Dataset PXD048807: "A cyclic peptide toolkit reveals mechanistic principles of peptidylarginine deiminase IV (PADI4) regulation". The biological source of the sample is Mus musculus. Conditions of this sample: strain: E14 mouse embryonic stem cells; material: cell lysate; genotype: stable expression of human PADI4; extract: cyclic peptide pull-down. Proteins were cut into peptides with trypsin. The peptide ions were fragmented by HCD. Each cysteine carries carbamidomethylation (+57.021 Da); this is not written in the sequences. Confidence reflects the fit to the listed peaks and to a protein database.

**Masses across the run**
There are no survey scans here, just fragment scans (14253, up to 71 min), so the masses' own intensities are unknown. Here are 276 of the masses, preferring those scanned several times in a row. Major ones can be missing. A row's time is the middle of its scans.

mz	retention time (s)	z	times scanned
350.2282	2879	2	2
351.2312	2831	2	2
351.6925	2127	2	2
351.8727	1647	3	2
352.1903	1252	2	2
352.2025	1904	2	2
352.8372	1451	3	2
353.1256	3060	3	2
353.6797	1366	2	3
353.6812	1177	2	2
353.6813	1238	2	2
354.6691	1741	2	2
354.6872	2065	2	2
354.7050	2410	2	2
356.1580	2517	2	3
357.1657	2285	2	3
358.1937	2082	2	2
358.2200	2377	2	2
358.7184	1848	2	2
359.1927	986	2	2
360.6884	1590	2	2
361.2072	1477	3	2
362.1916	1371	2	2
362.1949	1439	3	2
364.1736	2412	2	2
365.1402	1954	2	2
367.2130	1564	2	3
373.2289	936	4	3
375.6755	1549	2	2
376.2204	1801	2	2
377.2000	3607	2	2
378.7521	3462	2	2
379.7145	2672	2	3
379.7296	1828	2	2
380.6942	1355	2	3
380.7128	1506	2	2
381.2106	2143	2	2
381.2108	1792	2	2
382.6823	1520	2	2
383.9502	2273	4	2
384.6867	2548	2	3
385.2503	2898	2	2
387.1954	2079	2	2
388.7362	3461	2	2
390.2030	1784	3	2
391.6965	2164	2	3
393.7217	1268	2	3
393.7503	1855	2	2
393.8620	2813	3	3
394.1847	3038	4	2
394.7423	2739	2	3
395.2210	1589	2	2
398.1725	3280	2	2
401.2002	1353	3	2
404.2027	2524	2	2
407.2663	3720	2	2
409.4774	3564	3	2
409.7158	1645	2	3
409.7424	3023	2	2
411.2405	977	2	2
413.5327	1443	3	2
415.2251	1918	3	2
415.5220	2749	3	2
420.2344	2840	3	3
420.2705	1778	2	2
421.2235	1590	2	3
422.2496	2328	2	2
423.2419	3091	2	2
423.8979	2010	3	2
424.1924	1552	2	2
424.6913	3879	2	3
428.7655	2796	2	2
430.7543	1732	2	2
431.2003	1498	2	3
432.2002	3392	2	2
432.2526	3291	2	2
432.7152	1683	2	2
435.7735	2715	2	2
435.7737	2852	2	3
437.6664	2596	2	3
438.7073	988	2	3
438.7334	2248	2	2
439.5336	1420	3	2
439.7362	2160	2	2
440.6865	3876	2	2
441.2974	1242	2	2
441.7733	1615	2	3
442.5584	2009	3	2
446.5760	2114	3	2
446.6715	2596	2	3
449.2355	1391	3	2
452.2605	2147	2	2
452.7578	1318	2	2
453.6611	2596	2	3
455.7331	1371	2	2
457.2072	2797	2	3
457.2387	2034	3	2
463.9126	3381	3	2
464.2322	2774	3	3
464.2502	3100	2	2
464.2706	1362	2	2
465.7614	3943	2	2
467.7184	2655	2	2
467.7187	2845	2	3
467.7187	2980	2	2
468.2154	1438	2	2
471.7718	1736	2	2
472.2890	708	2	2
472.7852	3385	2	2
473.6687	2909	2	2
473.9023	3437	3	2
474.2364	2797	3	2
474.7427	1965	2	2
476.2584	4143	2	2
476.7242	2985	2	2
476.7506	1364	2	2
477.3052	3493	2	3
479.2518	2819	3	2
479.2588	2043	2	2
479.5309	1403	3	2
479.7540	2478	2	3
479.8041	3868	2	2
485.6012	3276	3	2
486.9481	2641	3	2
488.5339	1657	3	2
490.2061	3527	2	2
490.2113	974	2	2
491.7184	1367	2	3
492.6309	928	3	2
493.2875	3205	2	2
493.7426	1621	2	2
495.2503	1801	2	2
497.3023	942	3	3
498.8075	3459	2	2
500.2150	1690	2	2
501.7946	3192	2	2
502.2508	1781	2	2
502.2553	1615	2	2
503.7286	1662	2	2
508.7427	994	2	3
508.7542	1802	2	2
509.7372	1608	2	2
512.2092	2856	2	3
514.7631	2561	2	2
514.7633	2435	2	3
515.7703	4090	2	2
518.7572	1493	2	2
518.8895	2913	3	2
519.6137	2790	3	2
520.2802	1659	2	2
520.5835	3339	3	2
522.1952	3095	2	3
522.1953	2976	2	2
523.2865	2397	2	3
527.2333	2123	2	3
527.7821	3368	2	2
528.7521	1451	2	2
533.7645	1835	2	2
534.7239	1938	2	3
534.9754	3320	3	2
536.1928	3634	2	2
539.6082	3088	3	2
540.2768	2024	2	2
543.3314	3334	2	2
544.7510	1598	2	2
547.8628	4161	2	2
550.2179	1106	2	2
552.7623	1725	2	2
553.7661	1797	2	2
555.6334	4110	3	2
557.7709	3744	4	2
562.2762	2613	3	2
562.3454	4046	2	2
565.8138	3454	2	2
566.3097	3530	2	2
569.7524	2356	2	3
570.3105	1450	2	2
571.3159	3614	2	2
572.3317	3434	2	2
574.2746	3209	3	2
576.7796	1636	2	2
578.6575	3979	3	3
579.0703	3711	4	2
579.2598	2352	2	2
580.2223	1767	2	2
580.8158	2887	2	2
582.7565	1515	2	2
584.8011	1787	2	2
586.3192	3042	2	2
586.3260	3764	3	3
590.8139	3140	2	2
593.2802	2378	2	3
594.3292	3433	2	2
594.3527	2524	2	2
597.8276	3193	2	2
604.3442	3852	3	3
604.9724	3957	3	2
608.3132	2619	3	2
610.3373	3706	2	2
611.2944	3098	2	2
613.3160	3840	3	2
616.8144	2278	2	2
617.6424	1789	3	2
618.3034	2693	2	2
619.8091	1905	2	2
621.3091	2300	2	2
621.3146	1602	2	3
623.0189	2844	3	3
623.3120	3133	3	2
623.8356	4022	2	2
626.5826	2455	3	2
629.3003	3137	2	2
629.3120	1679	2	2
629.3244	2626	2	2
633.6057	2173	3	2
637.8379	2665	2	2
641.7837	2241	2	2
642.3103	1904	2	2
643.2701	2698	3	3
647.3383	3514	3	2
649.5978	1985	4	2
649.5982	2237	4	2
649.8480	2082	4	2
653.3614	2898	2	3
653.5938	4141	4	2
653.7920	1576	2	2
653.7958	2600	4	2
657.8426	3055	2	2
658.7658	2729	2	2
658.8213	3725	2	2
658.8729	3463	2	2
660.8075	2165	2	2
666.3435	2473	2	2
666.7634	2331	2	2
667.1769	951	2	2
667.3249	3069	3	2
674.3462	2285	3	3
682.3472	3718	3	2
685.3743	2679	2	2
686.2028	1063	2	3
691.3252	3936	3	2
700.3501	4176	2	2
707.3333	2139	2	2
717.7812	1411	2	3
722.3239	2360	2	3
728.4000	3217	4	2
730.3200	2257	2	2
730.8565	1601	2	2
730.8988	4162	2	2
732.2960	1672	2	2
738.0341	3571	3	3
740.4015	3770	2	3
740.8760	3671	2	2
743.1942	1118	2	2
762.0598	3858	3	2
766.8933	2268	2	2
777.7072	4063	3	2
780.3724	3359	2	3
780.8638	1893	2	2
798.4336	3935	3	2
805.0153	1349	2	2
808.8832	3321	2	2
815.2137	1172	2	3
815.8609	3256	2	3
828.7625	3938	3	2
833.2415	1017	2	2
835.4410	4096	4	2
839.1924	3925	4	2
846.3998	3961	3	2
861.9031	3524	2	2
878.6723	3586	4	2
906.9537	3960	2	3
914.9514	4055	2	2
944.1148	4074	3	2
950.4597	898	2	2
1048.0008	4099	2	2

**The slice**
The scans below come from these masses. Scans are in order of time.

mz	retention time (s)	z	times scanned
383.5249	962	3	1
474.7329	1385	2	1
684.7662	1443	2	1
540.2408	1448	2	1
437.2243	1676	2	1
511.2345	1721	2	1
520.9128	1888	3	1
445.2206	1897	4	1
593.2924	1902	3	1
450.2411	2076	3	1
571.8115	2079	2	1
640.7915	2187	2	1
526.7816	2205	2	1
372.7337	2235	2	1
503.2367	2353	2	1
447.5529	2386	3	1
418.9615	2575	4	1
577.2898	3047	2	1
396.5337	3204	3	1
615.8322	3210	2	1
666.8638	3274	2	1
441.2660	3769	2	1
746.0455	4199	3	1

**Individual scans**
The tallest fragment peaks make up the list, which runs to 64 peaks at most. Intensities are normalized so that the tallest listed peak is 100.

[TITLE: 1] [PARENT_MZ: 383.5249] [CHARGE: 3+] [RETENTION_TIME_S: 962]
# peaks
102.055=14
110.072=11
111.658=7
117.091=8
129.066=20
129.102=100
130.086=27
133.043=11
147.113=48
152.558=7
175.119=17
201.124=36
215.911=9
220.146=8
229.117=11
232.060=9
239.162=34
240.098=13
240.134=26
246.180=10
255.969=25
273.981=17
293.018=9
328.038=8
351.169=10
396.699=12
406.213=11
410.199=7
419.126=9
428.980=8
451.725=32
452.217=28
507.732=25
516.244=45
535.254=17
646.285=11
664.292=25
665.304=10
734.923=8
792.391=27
Best candidate: VEQKEECVK (prob. 99%)
What each peak is: 102.055 (imm(E)), 129.102 (y1-H2O), 130.086 (y1-NH3), 133.043 (imm(C(cam))), 147.113 (y1), 201.124 (a2), 229.117 (b2), 246.180 (y2), 396.699 (y6^2), 406.213 (y3), 451.725 (y7-H2O^2), 452.217 (y7-NH3^2), 516.244 (y8-H2O^2), 535.254 (y4), 646.285 (y5-H2O), 664.292 (y5), 792.391 (y6)

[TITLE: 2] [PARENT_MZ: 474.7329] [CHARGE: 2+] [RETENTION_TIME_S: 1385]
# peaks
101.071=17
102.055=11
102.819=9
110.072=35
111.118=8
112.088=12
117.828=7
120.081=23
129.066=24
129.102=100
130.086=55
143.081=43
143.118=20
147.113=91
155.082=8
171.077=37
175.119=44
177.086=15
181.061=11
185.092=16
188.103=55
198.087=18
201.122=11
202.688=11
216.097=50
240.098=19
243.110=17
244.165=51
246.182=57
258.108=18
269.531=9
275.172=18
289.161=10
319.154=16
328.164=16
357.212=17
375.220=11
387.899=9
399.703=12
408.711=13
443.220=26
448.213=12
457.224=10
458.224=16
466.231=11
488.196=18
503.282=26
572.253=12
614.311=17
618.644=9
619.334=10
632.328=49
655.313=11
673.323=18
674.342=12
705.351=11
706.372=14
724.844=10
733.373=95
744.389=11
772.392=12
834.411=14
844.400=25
Best candidate: NTTEQEVK (prob. 99%)
What each peak is: 101.071 (imm(Q)), 102.055 (imm(E)), 129.102 (y1-H2O), 130.086 (y1-NH3), 147.113 (y1), 188.103 (a2), 198.087 (b2-H2O), 216.097 (b2), 246.182 (y2), 357.212 (y3-H2O), 375.220 (y3), 408.711 (y7-H2O^2), 466.231 (p-NH3^2), 488.196 (internal TEQE), 503.282 (y4), 614.311 (y5-H2O), 632.328 (y5), 733.373 (y6), 834.411 (y7)

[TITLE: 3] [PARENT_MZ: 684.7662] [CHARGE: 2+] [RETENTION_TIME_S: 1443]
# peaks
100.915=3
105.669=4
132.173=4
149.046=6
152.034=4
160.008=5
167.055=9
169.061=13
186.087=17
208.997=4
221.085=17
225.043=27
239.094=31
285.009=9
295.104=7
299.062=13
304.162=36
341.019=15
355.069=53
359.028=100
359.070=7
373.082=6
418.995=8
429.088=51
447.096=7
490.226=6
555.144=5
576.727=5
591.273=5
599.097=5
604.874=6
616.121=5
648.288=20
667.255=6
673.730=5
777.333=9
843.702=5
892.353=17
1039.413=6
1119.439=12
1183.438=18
Best candidate: GQGSM[+15.9949]DEGTADER (prob. 90%)
What each peak is: 169.061 (b2-NH3), 186.087 (b2), 304.162 (y2), 490.226 (y4), 591.273 (y5), 648.288 (y6), 777.333 (y7), 892.353 (y8), 1039.413 (y9), 1183.438 (y11)

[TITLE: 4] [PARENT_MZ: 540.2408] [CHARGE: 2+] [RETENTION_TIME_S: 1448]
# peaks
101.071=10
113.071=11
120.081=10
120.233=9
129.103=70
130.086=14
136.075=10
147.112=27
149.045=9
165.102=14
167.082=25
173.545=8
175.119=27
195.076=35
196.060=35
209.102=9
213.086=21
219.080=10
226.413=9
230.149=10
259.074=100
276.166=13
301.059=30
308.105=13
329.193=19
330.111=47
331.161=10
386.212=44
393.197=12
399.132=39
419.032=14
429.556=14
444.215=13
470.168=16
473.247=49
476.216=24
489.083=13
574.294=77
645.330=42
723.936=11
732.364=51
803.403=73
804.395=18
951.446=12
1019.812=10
Best candidate: EM[+15.9949]ASATSGPGR (prob. 99%)
What each peak is: 175.119 (y1), 213.086 (b2-CH4SO), 219.080 (internal M[+15.9949]A), 259.074 (b2-H2O), 329.193 (y3), 330.111 (b3-H2O), 331.161 (internal ASAT), 386.212 (y4), 393.197 (y9-H2O^2), 473.247 (y5), 574.294 (y6), 645.330 (y7), 732.364 (y8), 803.403 (y9)

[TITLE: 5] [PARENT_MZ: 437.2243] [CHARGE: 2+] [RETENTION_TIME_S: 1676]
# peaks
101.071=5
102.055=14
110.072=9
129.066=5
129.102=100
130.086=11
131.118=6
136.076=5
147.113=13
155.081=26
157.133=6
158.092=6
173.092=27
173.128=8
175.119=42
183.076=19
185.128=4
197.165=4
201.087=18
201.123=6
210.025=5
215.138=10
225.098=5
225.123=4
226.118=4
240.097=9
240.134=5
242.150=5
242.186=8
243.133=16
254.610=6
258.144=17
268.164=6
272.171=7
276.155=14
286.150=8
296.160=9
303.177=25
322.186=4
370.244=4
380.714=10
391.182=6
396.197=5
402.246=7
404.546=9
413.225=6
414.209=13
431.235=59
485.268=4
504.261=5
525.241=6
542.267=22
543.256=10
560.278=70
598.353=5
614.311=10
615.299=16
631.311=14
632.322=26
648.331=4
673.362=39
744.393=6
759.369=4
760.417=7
Best candidate: EALEQQR (prob. 99%)
What each peak is: 101.071 (imm(Q)), 102.055 (a1), 157.133 (internal AL-CO), 158.092 (y1-NH3), 173.092 (a2), 175.119 (y1), 183.076 (b2-H2O), 185.128 (internal AL), 201.087 (b2), 215.138 (internal LE-CO), 225.123 (internal LE-H2O), 243.133 (internal LE), 286.150 (y2-NH3), 296.160 (b3-H2O), 303.177 (y2), 413.225 (y3-H2O), 414.209 (y3-NH3), 431.235 (y3), 542.267 (y4-H2O), 543.256 (y4-NH3), 560.278 (y4), 673.362 (y5), 744.393 (y6)

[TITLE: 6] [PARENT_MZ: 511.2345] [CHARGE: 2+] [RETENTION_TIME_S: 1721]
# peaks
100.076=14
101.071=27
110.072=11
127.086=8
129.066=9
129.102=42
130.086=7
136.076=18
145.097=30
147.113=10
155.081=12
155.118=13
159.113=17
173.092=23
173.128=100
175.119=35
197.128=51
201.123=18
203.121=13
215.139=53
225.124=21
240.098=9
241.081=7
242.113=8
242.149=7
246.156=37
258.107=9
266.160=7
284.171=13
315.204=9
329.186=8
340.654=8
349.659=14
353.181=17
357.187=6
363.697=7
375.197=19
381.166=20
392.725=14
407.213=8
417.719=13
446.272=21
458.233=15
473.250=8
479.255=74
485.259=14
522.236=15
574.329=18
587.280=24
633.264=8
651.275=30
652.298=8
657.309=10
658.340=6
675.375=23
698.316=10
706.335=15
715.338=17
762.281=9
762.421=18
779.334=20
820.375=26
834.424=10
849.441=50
Best candidate: ELQEM[+15.9949]EAR (prob. 99%)
What each peak is: 101.071 (imm(Q)), 175.119 (y1), 215.139 (a2), 225.124 (b2-H2O), 246.156 (y2), 353.181 (b3-H2O), 357.187 (y3-H2O), 375.197 (y3), 381.166 (y6-H2O^2), 458.233 (y4-CH4SO), 522.236 (y4), 587.280 (y5-CH4SO), 633.264 (y5-H2O), 651.275 (y5), 715.338 (y6-CH4SO), 779.334 (y6)

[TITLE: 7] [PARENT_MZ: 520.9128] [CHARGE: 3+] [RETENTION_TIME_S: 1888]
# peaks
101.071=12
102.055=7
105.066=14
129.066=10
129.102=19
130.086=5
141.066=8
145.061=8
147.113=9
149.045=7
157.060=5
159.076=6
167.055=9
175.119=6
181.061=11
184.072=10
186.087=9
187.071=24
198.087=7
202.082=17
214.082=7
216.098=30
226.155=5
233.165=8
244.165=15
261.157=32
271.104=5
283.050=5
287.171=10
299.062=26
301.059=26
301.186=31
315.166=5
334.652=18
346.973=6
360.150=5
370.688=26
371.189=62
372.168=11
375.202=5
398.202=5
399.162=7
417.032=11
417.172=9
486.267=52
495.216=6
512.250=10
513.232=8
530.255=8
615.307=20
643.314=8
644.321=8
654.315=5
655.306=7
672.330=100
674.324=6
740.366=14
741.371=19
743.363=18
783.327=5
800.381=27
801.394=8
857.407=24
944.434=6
Best candidate: SQGSGLSSGGAGEGQGPK (prob. 99%)
What each peak is: 101.071 (imm(Q)), 102.055 (imm(E)), 129.066 (internal GA), 129.102 (y1-H2O), 130.086 (y1-NH3), 145.061 (internal GS), 147.113 (y1), 159.076 (internal GE-CO), 184.072 (internal GSG-H2O), 186.087 (internal QG), 187.071 (internal GE), 198.087 (b2-H2O), 202.082 (internal GSG), 216.098 (b2), 226.155 (y2-H2O), 244.165 (y2), 301.186 (y3), 315.166 (internal GSGL), 360.150 (b4), 399.162 (b5-H2O), 417.172 (b5), 486.267 (y5), 512.250 (b6-H2O), 513.232 (b6-NH3), 530.255 (b6), 615.307 (y6), 654.315 (y7-H2O), 655.306 (y7-NH3), 672.330 (y7), 743.363 (y8), 800.381 (y9), 857.407 (y10), 944.434 (y11)

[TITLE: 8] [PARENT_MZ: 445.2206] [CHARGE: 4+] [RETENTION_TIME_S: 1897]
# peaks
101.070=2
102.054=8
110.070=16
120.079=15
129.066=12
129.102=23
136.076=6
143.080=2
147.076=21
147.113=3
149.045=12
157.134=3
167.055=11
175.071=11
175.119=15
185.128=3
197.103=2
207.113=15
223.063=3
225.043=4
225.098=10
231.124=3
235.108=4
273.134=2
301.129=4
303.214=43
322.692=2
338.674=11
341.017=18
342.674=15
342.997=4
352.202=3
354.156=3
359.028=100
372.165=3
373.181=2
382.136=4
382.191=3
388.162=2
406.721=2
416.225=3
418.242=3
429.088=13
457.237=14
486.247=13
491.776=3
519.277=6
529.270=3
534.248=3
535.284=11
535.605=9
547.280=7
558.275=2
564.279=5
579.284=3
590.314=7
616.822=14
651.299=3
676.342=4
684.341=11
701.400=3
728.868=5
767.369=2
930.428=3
Best candidate: SSFSHYSGLKHEDKR (prob. 99%)
What each peak is: 102.054 (imm(E)), 110.070 (imm(H)), 120.079 (imm(F)), 136.076 (imm(Y)), 147.076 (a2), 175.071 (b2), 175.119 (y1), 197.103 (internal SH-CO), 207.113 (internal SF-CO), 225.098 (internal SH), 235.108 (internal SF), 273.134 (internal HY-CO), 301.129 (internal HY), 303.214 (y2), 342.674 (y5^2), 354.156 (internal FSH-H2O), 372.165 (internal FSH), 382.136 (internal HED), 388.162 (internal SHY), 406.721 (y6^2), 418.242 (y3), 457.237 (y11^3), 486.247 (y12^3), 491.776 (y8^2), 529.270 (y4-H2O), 547.280 (y4), 564.279 (y14^3), 616.822 (y10^2), 676.342 (y11-H2O^2), 684.341 (y5), 728.868 (y12^2)

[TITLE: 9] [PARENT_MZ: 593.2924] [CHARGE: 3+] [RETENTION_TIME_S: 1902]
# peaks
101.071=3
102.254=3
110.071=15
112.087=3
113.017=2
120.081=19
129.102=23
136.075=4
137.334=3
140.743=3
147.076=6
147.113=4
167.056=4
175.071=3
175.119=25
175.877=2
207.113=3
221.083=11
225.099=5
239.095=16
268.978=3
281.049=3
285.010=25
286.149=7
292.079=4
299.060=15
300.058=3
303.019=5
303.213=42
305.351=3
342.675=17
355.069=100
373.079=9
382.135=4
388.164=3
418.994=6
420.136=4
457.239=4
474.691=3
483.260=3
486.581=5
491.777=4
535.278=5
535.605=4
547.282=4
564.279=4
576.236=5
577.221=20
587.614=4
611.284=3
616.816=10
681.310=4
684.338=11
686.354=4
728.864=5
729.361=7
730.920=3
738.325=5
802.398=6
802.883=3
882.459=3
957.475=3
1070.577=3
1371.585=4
Same neutral mass as scan 8, in a different charge state and at about the same time. Recurring here: scan 8's y2, y4, y5, y5^2, y8^2, y10^2, y12^2 and y14^3.
Best candidate: SSFSHYSGLKHEDKR (prob. 99%)
What each peak is: 110.071 (imm(H)), 112.087 (imm(R-NH3)), 120.081 (imm(F)), 136.075 (imm(Y)), 147.076 (a2), 175.071 (b2), 175.119 (y1), 303.213 (y2), 342.675 (y5^2), 382.135 (internal HED), 483.260 (y8-NH3^2), 491.777 (y8^2), 547.282 (y4), 564.279 (y14^3), 587.614 (p-NH3^3), 616.816 (y10^2), 684.338 (y5), 728.864 (y12^2), 729.361 (y12^2+i), 738.325 (b13^2), 802.398 (y13^2)

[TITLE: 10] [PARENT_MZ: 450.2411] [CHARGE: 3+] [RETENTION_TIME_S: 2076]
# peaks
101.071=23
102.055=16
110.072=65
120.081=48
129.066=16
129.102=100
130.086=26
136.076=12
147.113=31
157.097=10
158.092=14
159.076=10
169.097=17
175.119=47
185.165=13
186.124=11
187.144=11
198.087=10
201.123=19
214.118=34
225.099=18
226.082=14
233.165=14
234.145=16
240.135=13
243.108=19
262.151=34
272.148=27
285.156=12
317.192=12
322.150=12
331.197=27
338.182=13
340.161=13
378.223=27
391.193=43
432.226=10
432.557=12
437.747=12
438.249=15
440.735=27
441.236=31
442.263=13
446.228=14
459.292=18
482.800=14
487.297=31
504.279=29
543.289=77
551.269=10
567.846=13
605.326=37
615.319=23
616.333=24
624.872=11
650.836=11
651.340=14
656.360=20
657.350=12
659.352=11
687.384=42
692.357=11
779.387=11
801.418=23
Best candidate: KLEAQSSTLESR (prob. 99%)
What each peak is: 101.071 (imm(Q)), 102.055 (imm(E)), 158.092 (y1-NH3), 175.119 (y1), 262.151 (y2), 391.193 (y3), 442.263 (b4), 504.279 (y4), 605.326 (y5), 657.350 (b6), 692.357 (y6), 779.387 (y7)

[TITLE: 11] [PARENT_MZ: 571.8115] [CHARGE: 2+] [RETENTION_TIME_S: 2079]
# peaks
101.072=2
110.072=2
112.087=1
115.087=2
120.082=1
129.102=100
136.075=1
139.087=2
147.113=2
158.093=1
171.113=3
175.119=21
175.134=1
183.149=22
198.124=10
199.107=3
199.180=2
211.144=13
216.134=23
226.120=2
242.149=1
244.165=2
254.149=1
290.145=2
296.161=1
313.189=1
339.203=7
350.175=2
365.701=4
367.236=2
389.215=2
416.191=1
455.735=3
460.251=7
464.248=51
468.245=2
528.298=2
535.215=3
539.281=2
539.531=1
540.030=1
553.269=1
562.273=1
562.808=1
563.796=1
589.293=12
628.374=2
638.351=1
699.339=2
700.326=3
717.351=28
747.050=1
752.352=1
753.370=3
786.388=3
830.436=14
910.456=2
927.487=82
Best candidate: SKPLQEAVDR (prob. 99%)
What each peak is: 101.072 (imm(Q)), 112.087 (imm(R-NH3)), 158.093 (y1-NH3), 171.113 (internal AV), 175.119 (y1), 183.149 (internal PL-CO), 198.124 (b2-H2O), 199.107 (b2-NH3), 211.144 (internal PL), 216.134 (b2), 242.149 (internal LQ), 290.145 (y2), 296.161 (b3-NH3), 313.189 (b3), 339.203 (internal PLQ), 350.175 (y6-H2O^2), 389.215 (y3), 455.735 (y8-NH3^2), 460.251 (y4), 464.248 (y8^2), 468.245 (internal PLQE), 528.298 (y9^2), 539.281 (internal PLQEA), 562.808 (p-H2O^2), 589.293 (y5), 638.351 (internal PLQEAV), 699.339 (y6-H2O), 700.326 (y6-NH3), 717.351 (y6), 830.436 (y7), 910.456 (y8-NH3), 927.487 (y8)

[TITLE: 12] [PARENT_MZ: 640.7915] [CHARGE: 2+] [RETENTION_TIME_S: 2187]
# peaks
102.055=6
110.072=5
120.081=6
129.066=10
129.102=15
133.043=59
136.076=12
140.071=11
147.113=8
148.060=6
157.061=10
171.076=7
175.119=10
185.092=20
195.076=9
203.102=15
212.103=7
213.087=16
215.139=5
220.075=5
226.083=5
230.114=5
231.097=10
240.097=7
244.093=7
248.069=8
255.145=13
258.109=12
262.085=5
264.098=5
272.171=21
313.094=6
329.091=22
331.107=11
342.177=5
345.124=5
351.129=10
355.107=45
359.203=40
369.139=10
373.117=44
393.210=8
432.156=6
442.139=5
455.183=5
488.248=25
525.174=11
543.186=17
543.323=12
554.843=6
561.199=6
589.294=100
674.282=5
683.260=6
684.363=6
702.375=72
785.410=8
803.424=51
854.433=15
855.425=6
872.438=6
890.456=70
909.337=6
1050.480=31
Best candidate: ETCSTLTESPR (prob. 99%)
What each peak is: 102.055 (a1), 133.043 (imm(C(cam))), 175.119 (y1), 185.092 (internal SP), 203.102 (a2), 213.087 (b2-H2O), 215.139 (internal TL), 220.075 (internal CS-CO), 231.097 (b2), 248.069 (internal CS), 255.145 (y2-NH3), 262.085 (internal TC), 272.171 (y2), 342.177 (y3-NH3), 359.203 (y3), 373.117 (b3-H2O), 393.210 (y7-H2O^2), 488.248 (y4), 561.199 (b5-H2O), 589.294 (y5), 674.282 (b6-H2O), 684.363 (y6-H2O), 702.375 (y6), 785.410 (y7-H2O), 803.424 (y7), 872.438 (y8-H2O), 890.456 (y8), 1050.480 (y9)

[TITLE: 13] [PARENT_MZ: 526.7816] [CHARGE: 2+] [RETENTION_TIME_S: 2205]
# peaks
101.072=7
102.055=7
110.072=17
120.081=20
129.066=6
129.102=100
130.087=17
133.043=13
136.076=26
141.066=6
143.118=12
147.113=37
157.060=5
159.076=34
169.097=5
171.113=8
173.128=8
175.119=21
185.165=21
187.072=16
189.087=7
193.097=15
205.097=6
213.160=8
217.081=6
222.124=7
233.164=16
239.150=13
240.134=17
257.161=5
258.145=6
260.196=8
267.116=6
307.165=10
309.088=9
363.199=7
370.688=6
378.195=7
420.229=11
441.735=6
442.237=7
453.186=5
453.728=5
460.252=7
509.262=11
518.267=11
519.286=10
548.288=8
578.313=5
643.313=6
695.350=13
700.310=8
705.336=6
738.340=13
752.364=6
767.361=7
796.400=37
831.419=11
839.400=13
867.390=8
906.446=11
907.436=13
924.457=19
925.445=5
Best candidate: KQTFQCLK (prob. 99%)
What each peak is: 101.072 (imm(Q)), 120.081 (imm(F)), 129.102 (y1-H2O), 130.087 (y1-NH3), 133.043 (imm(C(cam))), 147.113 (y1), 239.150 (b2-H2O), 240.134 (b2-NH3), 257.161 (b2), 260.196 (y2), 420.229 (y3), 453.728 (b7^2), 518.267 (p-NH3^2), 548.288 (y4), 695.350 (y5), 796.400 (y6), 906.446 (b7), 907.436 (y7-NH3), 924.457 (y7)

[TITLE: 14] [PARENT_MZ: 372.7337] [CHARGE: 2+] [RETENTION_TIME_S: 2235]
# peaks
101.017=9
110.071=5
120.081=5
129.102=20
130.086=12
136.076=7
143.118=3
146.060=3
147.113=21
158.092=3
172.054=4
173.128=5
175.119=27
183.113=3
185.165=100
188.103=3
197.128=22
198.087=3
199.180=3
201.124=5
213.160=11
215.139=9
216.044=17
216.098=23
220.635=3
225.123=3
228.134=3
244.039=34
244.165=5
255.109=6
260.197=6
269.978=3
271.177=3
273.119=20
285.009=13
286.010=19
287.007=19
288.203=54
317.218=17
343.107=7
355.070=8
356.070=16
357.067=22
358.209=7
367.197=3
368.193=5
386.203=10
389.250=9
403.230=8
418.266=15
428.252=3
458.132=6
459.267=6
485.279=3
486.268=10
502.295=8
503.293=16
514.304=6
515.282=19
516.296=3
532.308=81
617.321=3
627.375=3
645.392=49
Best candidate: VINTGIK (prob. 99%)
What each peak is: 129.102 (y1-H2O), 130.086 (y1-NH3), 147.113 (y1), 185.165 (a2), 188.103 (internal NT-CO), 198.087 (internal NT-H2O), 201.124 (y4-NH3^2), 213.160 (b2), 216.098 (internal NT), 228.134 (internal IN), 255.109 (internal NTG-H2O), 260.197 (y2), 273.119 (internal NTG), 317.218 (y3), 386.203 (internal INTG), 418.266 (y4), 428.252 (b4), 514.304 (y5-H2O), 515.282 (y5-NH3), 532.308 (y5), 645.392 (y6)

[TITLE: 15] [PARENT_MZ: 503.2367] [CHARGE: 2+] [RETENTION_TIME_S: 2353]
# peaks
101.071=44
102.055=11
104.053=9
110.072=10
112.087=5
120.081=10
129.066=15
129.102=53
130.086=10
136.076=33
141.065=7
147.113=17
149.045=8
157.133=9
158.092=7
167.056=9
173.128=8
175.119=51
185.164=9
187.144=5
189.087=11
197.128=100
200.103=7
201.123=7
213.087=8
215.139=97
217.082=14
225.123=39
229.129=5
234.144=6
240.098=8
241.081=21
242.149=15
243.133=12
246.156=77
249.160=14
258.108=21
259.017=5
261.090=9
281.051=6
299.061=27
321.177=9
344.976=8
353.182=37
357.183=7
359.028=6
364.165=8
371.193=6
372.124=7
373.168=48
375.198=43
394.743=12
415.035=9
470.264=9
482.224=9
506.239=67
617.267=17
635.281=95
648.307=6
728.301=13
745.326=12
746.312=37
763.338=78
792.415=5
Relative to scan 6, this peptide measures about 16.00 Da lighter. The peaks in common include scan 6's y1, y2 and y3. Shifted by that mass: scan 6's y4 to 506.239, y5 to 635.281, y6 to 763.338.
Best candidate: ELQEMEAR (prob. 99%)
What each peak is: 101.071 (imm(Q)), 102.055 (a1), 104.053 (imm(M)), 112.087 (imm(R-NH3)), 158.092 (y1-NH3), 175.119 (y1), 215.139 (a2), 225.123 (b2-H2O), 229.129 (y2-NH3), 240.098 (internal QE-H2O), 242.149 (internal LQ), 243.133 (b2), 246.156 (y2), 258.108 (internal QE), 261.090 (internal EM), 353.182 (b3-H2O), 371.193 (b3), 373.168 (y6-H2O^2), 375.198 (y3), 482.224 (b4-H2O), 506.239 (y4), 617.267 (y5-H2O), 635.281 (y5), 745.326 (y6-H2O), 746.312 (y6-NH3), 763.338 (y6)

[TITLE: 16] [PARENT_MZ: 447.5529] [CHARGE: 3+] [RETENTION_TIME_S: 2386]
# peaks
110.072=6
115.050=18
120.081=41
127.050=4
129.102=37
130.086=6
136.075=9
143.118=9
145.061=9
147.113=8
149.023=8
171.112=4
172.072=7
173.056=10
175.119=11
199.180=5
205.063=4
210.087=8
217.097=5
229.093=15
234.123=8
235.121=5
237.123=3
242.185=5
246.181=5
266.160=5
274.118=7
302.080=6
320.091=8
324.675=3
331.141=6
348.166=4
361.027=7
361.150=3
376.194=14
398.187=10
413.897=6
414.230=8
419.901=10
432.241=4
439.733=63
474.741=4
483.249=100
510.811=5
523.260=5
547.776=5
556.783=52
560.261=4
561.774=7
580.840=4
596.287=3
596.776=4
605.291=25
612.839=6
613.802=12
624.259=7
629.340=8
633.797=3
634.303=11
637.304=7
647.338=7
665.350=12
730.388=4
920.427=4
Best candidate: NGGPEPQATNIDK (prob. 90%)
What each peak is: 129.102 (y1-H2O), 130.086 (y1-NH3), 147.113 (y1), 172.072 (b2), 229.093 (b3), 547.776 (y10-H2O^2), 556.783 (y10^2), 605.291 (y12-NH3^2), 613.802 (y12^2)

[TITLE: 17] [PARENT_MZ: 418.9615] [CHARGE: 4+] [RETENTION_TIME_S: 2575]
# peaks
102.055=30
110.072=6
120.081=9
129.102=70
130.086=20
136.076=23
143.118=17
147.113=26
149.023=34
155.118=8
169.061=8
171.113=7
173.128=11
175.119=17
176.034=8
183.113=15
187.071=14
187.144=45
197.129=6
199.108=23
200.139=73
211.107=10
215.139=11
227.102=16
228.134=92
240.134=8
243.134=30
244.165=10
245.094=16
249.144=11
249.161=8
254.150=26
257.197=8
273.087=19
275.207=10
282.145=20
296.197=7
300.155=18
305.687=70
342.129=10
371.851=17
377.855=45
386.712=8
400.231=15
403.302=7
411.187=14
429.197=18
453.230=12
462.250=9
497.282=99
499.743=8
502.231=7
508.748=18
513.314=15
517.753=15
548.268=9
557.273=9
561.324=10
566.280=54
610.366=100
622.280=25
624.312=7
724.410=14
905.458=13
Best candidate: EGLELPEDEEEKKK (prob. 99%)
What each peak is: 102.055 (a1), 129.102 (y1-H2O), 130.086 (y1-NH3), 147.113 (y1), 169.061 (b2-H2O), 187.071 (b2), 257.197 (y2-H2O), 275.207 (y2), 282.145 (b3-H2O), 300.155 (b3), 342.129 (internal PED), 377.855 (y9^3), 386.712 (y6-H2O^2), 403.302 (y3), 411.187 (b4-H2O), 429.197 (b4), 453.230 (y7^2), 508.748 (y8-H2O^2), 517.753 (y8^2), 557.273 (y9-H2O^2), 566.280 (y9^2), 905.458 (y7)

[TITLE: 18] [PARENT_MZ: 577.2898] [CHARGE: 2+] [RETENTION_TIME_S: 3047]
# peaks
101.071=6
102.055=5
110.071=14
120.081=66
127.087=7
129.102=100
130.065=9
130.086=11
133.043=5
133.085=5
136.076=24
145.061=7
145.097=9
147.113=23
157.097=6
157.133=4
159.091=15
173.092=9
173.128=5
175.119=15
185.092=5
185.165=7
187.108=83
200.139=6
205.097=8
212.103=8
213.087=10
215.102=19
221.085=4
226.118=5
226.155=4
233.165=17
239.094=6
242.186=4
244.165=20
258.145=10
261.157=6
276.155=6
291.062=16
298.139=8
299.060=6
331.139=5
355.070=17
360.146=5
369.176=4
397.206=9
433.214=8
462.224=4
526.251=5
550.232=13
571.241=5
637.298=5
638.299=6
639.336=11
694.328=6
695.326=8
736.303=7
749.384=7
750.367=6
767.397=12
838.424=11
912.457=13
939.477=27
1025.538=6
Best candidate: DVTAQLESYK (prob. 99%)
What each peak is: 101.071 (imm(Q)), 102.055 (imm(E)), 129.102 (y1-H2O), 130.086 (y1-NH3), 136.076 (imm(Y)), 147.113 (y1), 187.108 (a2), 215.102 (b2), 298.139 (b3-H2O), 369.176 (b4-H2O), 397.206 (y3), 526.251 (y4), 639.336 (y5), 749.384 (y6-H2O), 750.367 (y6-NH3), 767.397 (y6), 838.424 (y7), 939.477 (y8)

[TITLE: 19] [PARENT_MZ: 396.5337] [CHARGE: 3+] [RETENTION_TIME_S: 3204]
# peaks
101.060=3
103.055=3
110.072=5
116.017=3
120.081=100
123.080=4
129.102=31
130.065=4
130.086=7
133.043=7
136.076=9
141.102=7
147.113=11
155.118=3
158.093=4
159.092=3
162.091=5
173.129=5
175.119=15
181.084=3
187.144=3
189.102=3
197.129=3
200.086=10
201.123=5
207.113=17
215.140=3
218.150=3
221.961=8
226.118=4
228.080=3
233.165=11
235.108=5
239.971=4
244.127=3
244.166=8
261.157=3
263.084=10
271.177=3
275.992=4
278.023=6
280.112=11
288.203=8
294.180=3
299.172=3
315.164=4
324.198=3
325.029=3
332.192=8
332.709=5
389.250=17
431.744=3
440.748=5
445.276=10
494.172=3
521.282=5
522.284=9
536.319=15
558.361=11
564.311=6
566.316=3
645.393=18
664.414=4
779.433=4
Best candidate: CFTDKFTLR (prob. 99%)
What each peak is: 120.081 (imm(F)), 133.043 (a1), 158.093 (y1-NH3), 175.119 (y1), 271.177 (y2-NH3), 280.112 (a2), 288.203 (y2), 324.198 (y5-NH3^2), 332.709 (y5^2), 389.250 (y3), 431.744 (y7-H2O^2), 440.748 (y7^2), 536.319 (y4), 664.414 (y5), 779.433 (y6)

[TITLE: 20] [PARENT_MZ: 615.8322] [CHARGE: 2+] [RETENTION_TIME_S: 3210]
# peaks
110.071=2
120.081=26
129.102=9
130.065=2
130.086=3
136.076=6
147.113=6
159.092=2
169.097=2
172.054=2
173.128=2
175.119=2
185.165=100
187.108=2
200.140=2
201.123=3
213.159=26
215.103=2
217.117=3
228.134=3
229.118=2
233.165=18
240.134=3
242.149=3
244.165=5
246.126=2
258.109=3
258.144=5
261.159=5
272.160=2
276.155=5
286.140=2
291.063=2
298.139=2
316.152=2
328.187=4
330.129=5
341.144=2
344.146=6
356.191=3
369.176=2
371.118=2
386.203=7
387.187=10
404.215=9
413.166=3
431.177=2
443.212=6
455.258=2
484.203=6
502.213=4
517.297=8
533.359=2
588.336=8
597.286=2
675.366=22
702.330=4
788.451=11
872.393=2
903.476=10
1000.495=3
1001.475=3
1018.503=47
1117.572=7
Best candidate: LVDDLSALQEK (prob. 99%)
What each peak is: 129.102 (y1-H2O), 130.086 (y1-NH3), 147.113 (y1), 173.128 (internal LS-CO), 185.165 (a2), 187.108 (internal VD-CO), 201.123 (internal LS), 213.159 (b2), 215.103 (internal VD), 229.118 (internal DL), 242.149 (internal LQ), 258.109 (internal QE), 258.144 (y2-H2O), 272.160 (internal LSA), 276.155 (y2), 298.139 (internal DLS-H2O), 316.152 (internal DLS), 328.187 (b3), 330.129 (internal VDD), 344.146 (internal DDL), 386.203 (y3-H2O), 387.187 (y3-NH3), 404.215 (y3), 431.177 (internal DDLS), 443.212 (b4), 517.297 (y4), 588.336 (y5), 675.366 (y6), 788.451 (y7), 903.476 (y8), 1000.495 (y9-H2O), 1001.475 (y9-NH3), 1018.503 (y9), 1117.572 (y10)

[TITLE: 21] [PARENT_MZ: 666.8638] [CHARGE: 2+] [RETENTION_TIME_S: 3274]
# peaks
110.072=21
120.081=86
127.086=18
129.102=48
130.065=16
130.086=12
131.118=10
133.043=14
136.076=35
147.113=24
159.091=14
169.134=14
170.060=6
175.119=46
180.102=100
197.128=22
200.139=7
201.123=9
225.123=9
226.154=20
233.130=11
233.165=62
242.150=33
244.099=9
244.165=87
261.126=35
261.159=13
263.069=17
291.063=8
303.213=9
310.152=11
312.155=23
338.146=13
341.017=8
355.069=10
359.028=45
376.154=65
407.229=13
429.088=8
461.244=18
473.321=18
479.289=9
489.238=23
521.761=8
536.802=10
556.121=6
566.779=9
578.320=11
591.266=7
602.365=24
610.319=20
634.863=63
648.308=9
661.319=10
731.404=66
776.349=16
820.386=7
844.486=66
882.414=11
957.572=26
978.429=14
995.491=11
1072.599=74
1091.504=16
Best candidate: LM[+15.9949]DLLEEGLKR (prob. 99%)
What each peak is: 175.119 (y1), 197.128 (b2-CH4SO), 233.130 (a2), 261.126 (b2), 303.213 (y2), 312.155 (b3-CH4SO), 376.154 (b3), 461.244 (a4), 473.321 (y4), 479.289 (y8^2), 489.238 (b4), 536.802 (y9^2), 578.320 (y10-CH4SO^2), 602.365 (y5), 610.319 (y10^2), 634.863 (p-CH4SO^2), 731.404 (y6), 844.486 (y7), 957.572 (y8), 1072.599 (y9)

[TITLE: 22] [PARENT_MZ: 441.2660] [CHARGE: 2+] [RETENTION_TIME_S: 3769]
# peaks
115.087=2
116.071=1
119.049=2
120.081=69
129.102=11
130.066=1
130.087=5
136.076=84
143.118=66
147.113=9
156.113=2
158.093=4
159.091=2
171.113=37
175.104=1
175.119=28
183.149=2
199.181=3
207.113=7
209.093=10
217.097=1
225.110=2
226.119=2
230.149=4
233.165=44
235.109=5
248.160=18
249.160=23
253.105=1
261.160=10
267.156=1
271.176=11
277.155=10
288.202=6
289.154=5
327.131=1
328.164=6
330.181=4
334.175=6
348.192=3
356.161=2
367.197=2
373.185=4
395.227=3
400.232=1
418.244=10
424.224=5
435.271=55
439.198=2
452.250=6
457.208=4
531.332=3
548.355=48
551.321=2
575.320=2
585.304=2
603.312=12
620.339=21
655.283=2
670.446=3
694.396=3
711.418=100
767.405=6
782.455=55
Best candidate: LGYLLFR (prob. 35%); alternatively LGYLFLR (prob. 5%)
Two adjacent residues could be the other way round.
What each peak is (first sequence): 120.081 (imm(F)), 136.076 (imm(Y)), 143.118 (a2), 158.093 (y1-NH3), 171.113 (b2), 175.119 (y1), 233.165 (internal LF-CO), 249.160 (internal YL-CO), 261.160 (internal LF), 277.155 (internal YL), 334.175 (b3), 418.244 (y3-NH3), 435.271 (y3), 531.332 (y4-NH3), 548.355 (y4), 694.396 (y5-NH3), 711.418 (y5)

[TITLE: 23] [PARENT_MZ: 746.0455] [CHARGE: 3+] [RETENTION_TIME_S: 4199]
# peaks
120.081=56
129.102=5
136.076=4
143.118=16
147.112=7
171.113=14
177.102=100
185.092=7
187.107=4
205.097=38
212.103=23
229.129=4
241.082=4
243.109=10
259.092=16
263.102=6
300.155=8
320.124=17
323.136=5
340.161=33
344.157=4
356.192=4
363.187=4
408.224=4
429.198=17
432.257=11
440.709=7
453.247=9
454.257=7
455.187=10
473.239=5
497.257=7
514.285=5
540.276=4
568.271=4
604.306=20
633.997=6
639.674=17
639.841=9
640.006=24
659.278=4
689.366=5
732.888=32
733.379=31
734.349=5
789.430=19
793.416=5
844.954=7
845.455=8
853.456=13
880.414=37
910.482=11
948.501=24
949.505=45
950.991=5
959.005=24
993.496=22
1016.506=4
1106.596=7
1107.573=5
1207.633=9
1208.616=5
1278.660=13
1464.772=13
Best candidate: GFDPNQISVATLLFEGDREK (prob. 99%)
What each peak is: 120.081 (imm(F)), 129.102 (y1-H2O), 147.112 (y1), 177.102 (a2), 187.107 (internal SV), 205.097 (b2), 212.103 (internal PN), 243.109 (internal NQ), 263.102 (internal FD), 320.124 (b3), 340.161 (internal PNQ), 356.192 (internal NQI), 432.257 (y3), 440.709 (y7^2), 453.247 (internal PNQI), 455.187 (internal DPNQ), 497.257 (y8^2), 540.276 (internal PNQIS), 604.306 (y5), 639.674 (y17^3), 639.841 (y11^2), 640.006 (y17^3+i), 659.278 (b6), 689.366 (y12^2), 732.888 (y13^2), 789.430 (y14^2), 844.954 (y15-NH3^2), 845.455 (y15-NH3^2+i), 853.456 (y15^2), 880.414 (y7), 910.482 (y16^2), 959.005 (y17^2), 993.496 (y8), 1016.506 (y18^2), 1106.596 (y9), 1207.633 (y10), 1278.660 (y11), 1464.772 (y13)
Further peaks fit a co-eluting peptide: GLEEIPIFDISEK, 2+, precursor 745.39. Ions: 171.113 (b2), 300.155 (b3), 363.187 (y3), 429.198 (b4), 948.501 (y8)

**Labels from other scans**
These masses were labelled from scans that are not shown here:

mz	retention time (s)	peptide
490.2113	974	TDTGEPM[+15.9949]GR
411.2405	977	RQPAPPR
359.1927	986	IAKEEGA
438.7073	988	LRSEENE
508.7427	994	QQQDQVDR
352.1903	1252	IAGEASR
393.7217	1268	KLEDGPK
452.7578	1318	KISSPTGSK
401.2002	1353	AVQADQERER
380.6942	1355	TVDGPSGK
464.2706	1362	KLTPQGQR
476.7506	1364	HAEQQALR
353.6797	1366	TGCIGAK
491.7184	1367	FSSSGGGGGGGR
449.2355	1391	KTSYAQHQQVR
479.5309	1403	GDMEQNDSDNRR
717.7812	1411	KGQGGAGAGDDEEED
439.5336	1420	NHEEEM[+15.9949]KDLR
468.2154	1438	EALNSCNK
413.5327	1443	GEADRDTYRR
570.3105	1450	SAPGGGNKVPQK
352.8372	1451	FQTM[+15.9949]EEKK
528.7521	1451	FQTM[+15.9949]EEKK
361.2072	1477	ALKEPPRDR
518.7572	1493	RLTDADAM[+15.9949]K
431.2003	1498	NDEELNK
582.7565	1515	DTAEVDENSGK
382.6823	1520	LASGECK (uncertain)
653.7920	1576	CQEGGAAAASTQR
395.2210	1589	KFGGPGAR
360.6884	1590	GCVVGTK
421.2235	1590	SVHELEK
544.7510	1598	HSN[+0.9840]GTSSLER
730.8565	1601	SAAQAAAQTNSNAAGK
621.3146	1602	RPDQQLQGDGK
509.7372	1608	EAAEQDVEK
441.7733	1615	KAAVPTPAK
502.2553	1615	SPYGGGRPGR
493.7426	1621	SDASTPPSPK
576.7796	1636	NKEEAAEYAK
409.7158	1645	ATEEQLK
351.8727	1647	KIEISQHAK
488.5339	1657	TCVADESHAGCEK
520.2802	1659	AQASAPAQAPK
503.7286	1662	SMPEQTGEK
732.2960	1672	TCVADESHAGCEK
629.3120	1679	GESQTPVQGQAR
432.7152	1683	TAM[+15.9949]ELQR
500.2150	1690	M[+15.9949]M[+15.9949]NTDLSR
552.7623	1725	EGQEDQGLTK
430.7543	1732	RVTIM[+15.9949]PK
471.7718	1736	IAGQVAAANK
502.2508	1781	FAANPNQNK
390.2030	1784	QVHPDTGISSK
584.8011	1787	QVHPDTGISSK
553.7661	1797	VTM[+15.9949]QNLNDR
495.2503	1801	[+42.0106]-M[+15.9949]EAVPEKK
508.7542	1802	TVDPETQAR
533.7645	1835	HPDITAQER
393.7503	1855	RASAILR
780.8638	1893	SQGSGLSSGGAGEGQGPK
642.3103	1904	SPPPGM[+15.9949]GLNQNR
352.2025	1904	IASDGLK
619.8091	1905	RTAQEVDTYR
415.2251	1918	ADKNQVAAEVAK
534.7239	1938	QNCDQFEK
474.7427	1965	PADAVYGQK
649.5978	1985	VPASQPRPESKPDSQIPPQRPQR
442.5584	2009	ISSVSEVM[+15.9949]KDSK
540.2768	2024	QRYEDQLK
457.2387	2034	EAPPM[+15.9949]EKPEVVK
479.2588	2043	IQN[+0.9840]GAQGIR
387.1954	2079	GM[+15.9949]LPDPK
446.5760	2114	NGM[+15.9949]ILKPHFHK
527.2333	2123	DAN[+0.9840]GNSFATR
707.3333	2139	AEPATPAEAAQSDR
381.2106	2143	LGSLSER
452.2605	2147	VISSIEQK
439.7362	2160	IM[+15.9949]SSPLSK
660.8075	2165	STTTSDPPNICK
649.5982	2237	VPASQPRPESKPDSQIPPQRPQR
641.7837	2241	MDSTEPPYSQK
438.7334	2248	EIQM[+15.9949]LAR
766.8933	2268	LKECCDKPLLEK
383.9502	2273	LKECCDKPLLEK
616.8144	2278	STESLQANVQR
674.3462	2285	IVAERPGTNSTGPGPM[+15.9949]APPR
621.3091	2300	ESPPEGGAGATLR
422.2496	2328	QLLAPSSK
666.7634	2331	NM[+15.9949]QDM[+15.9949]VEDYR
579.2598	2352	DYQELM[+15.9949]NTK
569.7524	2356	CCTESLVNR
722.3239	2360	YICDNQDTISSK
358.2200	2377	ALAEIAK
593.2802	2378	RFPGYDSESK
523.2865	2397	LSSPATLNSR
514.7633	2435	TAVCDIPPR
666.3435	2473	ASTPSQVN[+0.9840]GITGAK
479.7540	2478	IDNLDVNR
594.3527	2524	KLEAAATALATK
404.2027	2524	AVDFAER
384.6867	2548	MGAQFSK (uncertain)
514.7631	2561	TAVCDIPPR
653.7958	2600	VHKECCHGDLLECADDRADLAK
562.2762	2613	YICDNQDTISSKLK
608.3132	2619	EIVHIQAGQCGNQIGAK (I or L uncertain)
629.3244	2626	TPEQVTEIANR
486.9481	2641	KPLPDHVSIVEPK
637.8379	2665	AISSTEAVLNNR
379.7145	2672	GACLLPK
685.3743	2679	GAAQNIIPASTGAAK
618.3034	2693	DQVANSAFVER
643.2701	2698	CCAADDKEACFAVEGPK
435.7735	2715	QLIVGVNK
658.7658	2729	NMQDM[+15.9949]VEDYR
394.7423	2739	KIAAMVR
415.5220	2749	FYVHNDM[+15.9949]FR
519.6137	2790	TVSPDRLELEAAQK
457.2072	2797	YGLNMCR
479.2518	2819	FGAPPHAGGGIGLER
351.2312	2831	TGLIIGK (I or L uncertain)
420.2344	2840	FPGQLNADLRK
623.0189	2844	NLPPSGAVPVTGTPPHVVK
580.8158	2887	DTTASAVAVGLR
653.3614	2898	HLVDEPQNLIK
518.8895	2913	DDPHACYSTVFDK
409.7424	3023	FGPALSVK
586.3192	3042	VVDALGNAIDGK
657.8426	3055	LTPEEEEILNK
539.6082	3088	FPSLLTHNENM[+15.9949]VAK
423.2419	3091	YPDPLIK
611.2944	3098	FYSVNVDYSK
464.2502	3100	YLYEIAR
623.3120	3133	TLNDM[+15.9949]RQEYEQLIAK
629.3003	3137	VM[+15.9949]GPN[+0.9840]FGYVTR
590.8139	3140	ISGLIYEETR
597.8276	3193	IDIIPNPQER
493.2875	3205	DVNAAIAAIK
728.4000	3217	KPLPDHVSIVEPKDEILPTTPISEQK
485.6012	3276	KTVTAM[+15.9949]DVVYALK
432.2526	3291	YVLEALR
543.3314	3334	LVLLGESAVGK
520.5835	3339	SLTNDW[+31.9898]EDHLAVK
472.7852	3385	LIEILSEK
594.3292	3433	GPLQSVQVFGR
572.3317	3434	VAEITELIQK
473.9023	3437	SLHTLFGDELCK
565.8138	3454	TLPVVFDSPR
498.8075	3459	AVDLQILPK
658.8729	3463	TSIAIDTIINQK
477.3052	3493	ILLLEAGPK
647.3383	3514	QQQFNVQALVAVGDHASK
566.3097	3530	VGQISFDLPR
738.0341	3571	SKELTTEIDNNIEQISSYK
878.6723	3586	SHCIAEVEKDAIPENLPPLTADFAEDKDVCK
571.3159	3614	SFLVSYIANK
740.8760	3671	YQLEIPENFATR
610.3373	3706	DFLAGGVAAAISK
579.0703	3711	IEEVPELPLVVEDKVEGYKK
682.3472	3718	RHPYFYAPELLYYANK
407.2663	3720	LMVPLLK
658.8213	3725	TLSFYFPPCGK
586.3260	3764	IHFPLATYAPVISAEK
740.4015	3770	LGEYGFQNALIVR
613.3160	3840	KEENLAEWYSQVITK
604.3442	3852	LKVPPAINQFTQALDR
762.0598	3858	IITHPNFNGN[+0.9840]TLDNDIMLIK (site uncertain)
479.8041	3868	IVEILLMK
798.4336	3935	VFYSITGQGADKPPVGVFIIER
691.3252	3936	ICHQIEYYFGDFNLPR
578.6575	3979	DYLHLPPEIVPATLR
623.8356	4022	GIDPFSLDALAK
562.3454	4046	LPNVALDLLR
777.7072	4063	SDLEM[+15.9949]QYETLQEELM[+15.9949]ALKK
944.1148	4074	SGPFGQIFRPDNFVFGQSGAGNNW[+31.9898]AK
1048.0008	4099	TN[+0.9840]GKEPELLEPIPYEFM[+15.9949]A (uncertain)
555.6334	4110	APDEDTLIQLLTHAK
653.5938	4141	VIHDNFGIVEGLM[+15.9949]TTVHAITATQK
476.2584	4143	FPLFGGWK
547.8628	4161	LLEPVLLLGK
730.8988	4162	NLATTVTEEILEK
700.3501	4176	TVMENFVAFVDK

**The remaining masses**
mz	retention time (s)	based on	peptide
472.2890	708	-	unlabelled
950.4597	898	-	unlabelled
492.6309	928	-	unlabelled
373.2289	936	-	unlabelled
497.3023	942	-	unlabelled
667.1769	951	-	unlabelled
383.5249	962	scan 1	VEQKEECVK
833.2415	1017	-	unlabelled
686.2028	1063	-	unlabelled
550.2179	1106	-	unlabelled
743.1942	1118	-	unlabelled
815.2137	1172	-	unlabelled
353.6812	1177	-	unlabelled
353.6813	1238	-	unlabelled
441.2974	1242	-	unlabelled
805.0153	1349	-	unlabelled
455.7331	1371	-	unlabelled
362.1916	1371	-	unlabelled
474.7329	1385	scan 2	NTTEQEVK
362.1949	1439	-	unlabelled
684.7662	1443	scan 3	GQGSM[+15.9949]DEGTADER
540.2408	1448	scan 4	EM[+15.9949]ASATSGPGR
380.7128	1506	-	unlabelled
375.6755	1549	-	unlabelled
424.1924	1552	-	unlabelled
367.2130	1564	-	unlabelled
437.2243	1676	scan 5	EALEQQR
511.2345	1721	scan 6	ELQEM[+15.9949]EAR
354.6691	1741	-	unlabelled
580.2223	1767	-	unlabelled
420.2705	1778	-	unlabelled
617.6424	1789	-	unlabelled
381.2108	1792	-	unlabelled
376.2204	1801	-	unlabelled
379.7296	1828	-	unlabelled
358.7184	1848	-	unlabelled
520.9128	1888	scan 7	SQGSGLSSGGAGEGQGPK
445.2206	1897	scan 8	SSFSHYSGLKHEDKR
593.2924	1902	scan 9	SSFSHYSGLKHEDKR
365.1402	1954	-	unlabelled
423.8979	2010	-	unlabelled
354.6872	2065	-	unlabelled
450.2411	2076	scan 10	KLEAQSSTLESR
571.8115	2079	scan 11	SKPLQEAVDR
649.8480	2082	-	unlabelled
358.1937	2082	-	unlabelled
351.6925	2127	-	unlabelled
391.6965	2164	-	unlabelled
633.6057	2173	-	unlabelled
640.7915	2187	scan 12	ETCSTLTESPR
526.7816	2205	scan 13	KQTFQCLK
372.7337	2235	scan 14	VINTGIK
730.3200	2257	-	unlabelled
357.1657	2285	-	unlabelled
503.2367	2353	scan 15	ELQEMEAR
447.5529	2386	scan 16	NGGPEPQATNIDK
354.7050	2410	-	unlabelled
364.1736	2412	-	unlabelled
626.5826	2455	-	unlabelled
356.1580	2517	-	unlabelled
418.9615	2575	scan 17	EGLELPEDEEEKKK
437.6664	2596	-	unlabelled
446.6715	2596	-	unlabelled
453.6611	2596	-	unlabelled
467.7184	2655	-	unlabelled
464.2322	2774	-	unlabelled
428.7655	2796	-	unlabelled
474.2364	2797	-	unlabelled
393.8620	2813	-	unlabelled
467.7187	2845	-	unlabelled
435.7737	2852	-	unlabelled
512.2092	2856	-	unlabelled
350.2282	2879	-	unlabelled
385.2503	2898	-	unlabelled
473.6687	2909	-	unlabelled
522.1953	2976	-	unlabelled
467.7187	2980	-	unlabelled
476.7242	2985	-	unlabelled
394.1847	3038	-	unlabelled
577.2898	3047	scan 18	DVTAQLESYK
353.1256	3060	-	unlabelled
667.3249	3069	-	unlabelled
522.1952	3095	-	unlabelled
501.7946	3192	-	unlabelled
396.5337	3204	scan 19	CFTDKFTLR
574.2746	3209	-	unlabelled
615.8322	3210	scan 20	LVDDLSALQEK
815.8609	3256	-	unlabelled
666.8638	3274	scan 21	LM[+15.9949]DLLEEGLKR
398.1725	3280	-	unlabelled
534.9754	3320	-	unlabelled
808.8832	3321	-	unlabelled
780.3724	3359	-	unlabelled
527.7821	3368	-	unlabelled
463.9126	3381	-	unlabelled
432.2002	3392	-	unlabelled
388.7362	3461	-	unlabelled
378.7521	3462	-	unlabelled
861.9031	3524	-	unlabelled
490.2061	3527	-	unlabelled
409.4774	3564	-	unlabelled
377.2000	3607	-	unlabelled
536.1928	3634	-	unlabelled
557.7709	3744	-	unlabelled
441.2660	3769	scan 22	LGYLLFR (only a guess)
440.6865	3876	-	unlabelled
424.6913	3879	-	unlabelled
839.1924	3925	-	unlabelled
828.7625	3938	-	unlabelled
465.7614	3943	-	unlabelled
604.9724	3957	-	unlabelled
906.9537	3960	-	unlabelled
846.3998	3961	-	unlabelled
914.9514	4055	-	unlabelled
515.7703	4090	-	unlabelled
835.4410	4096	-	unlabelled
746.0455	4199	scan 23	GFDPNQISVATLLFEGDREK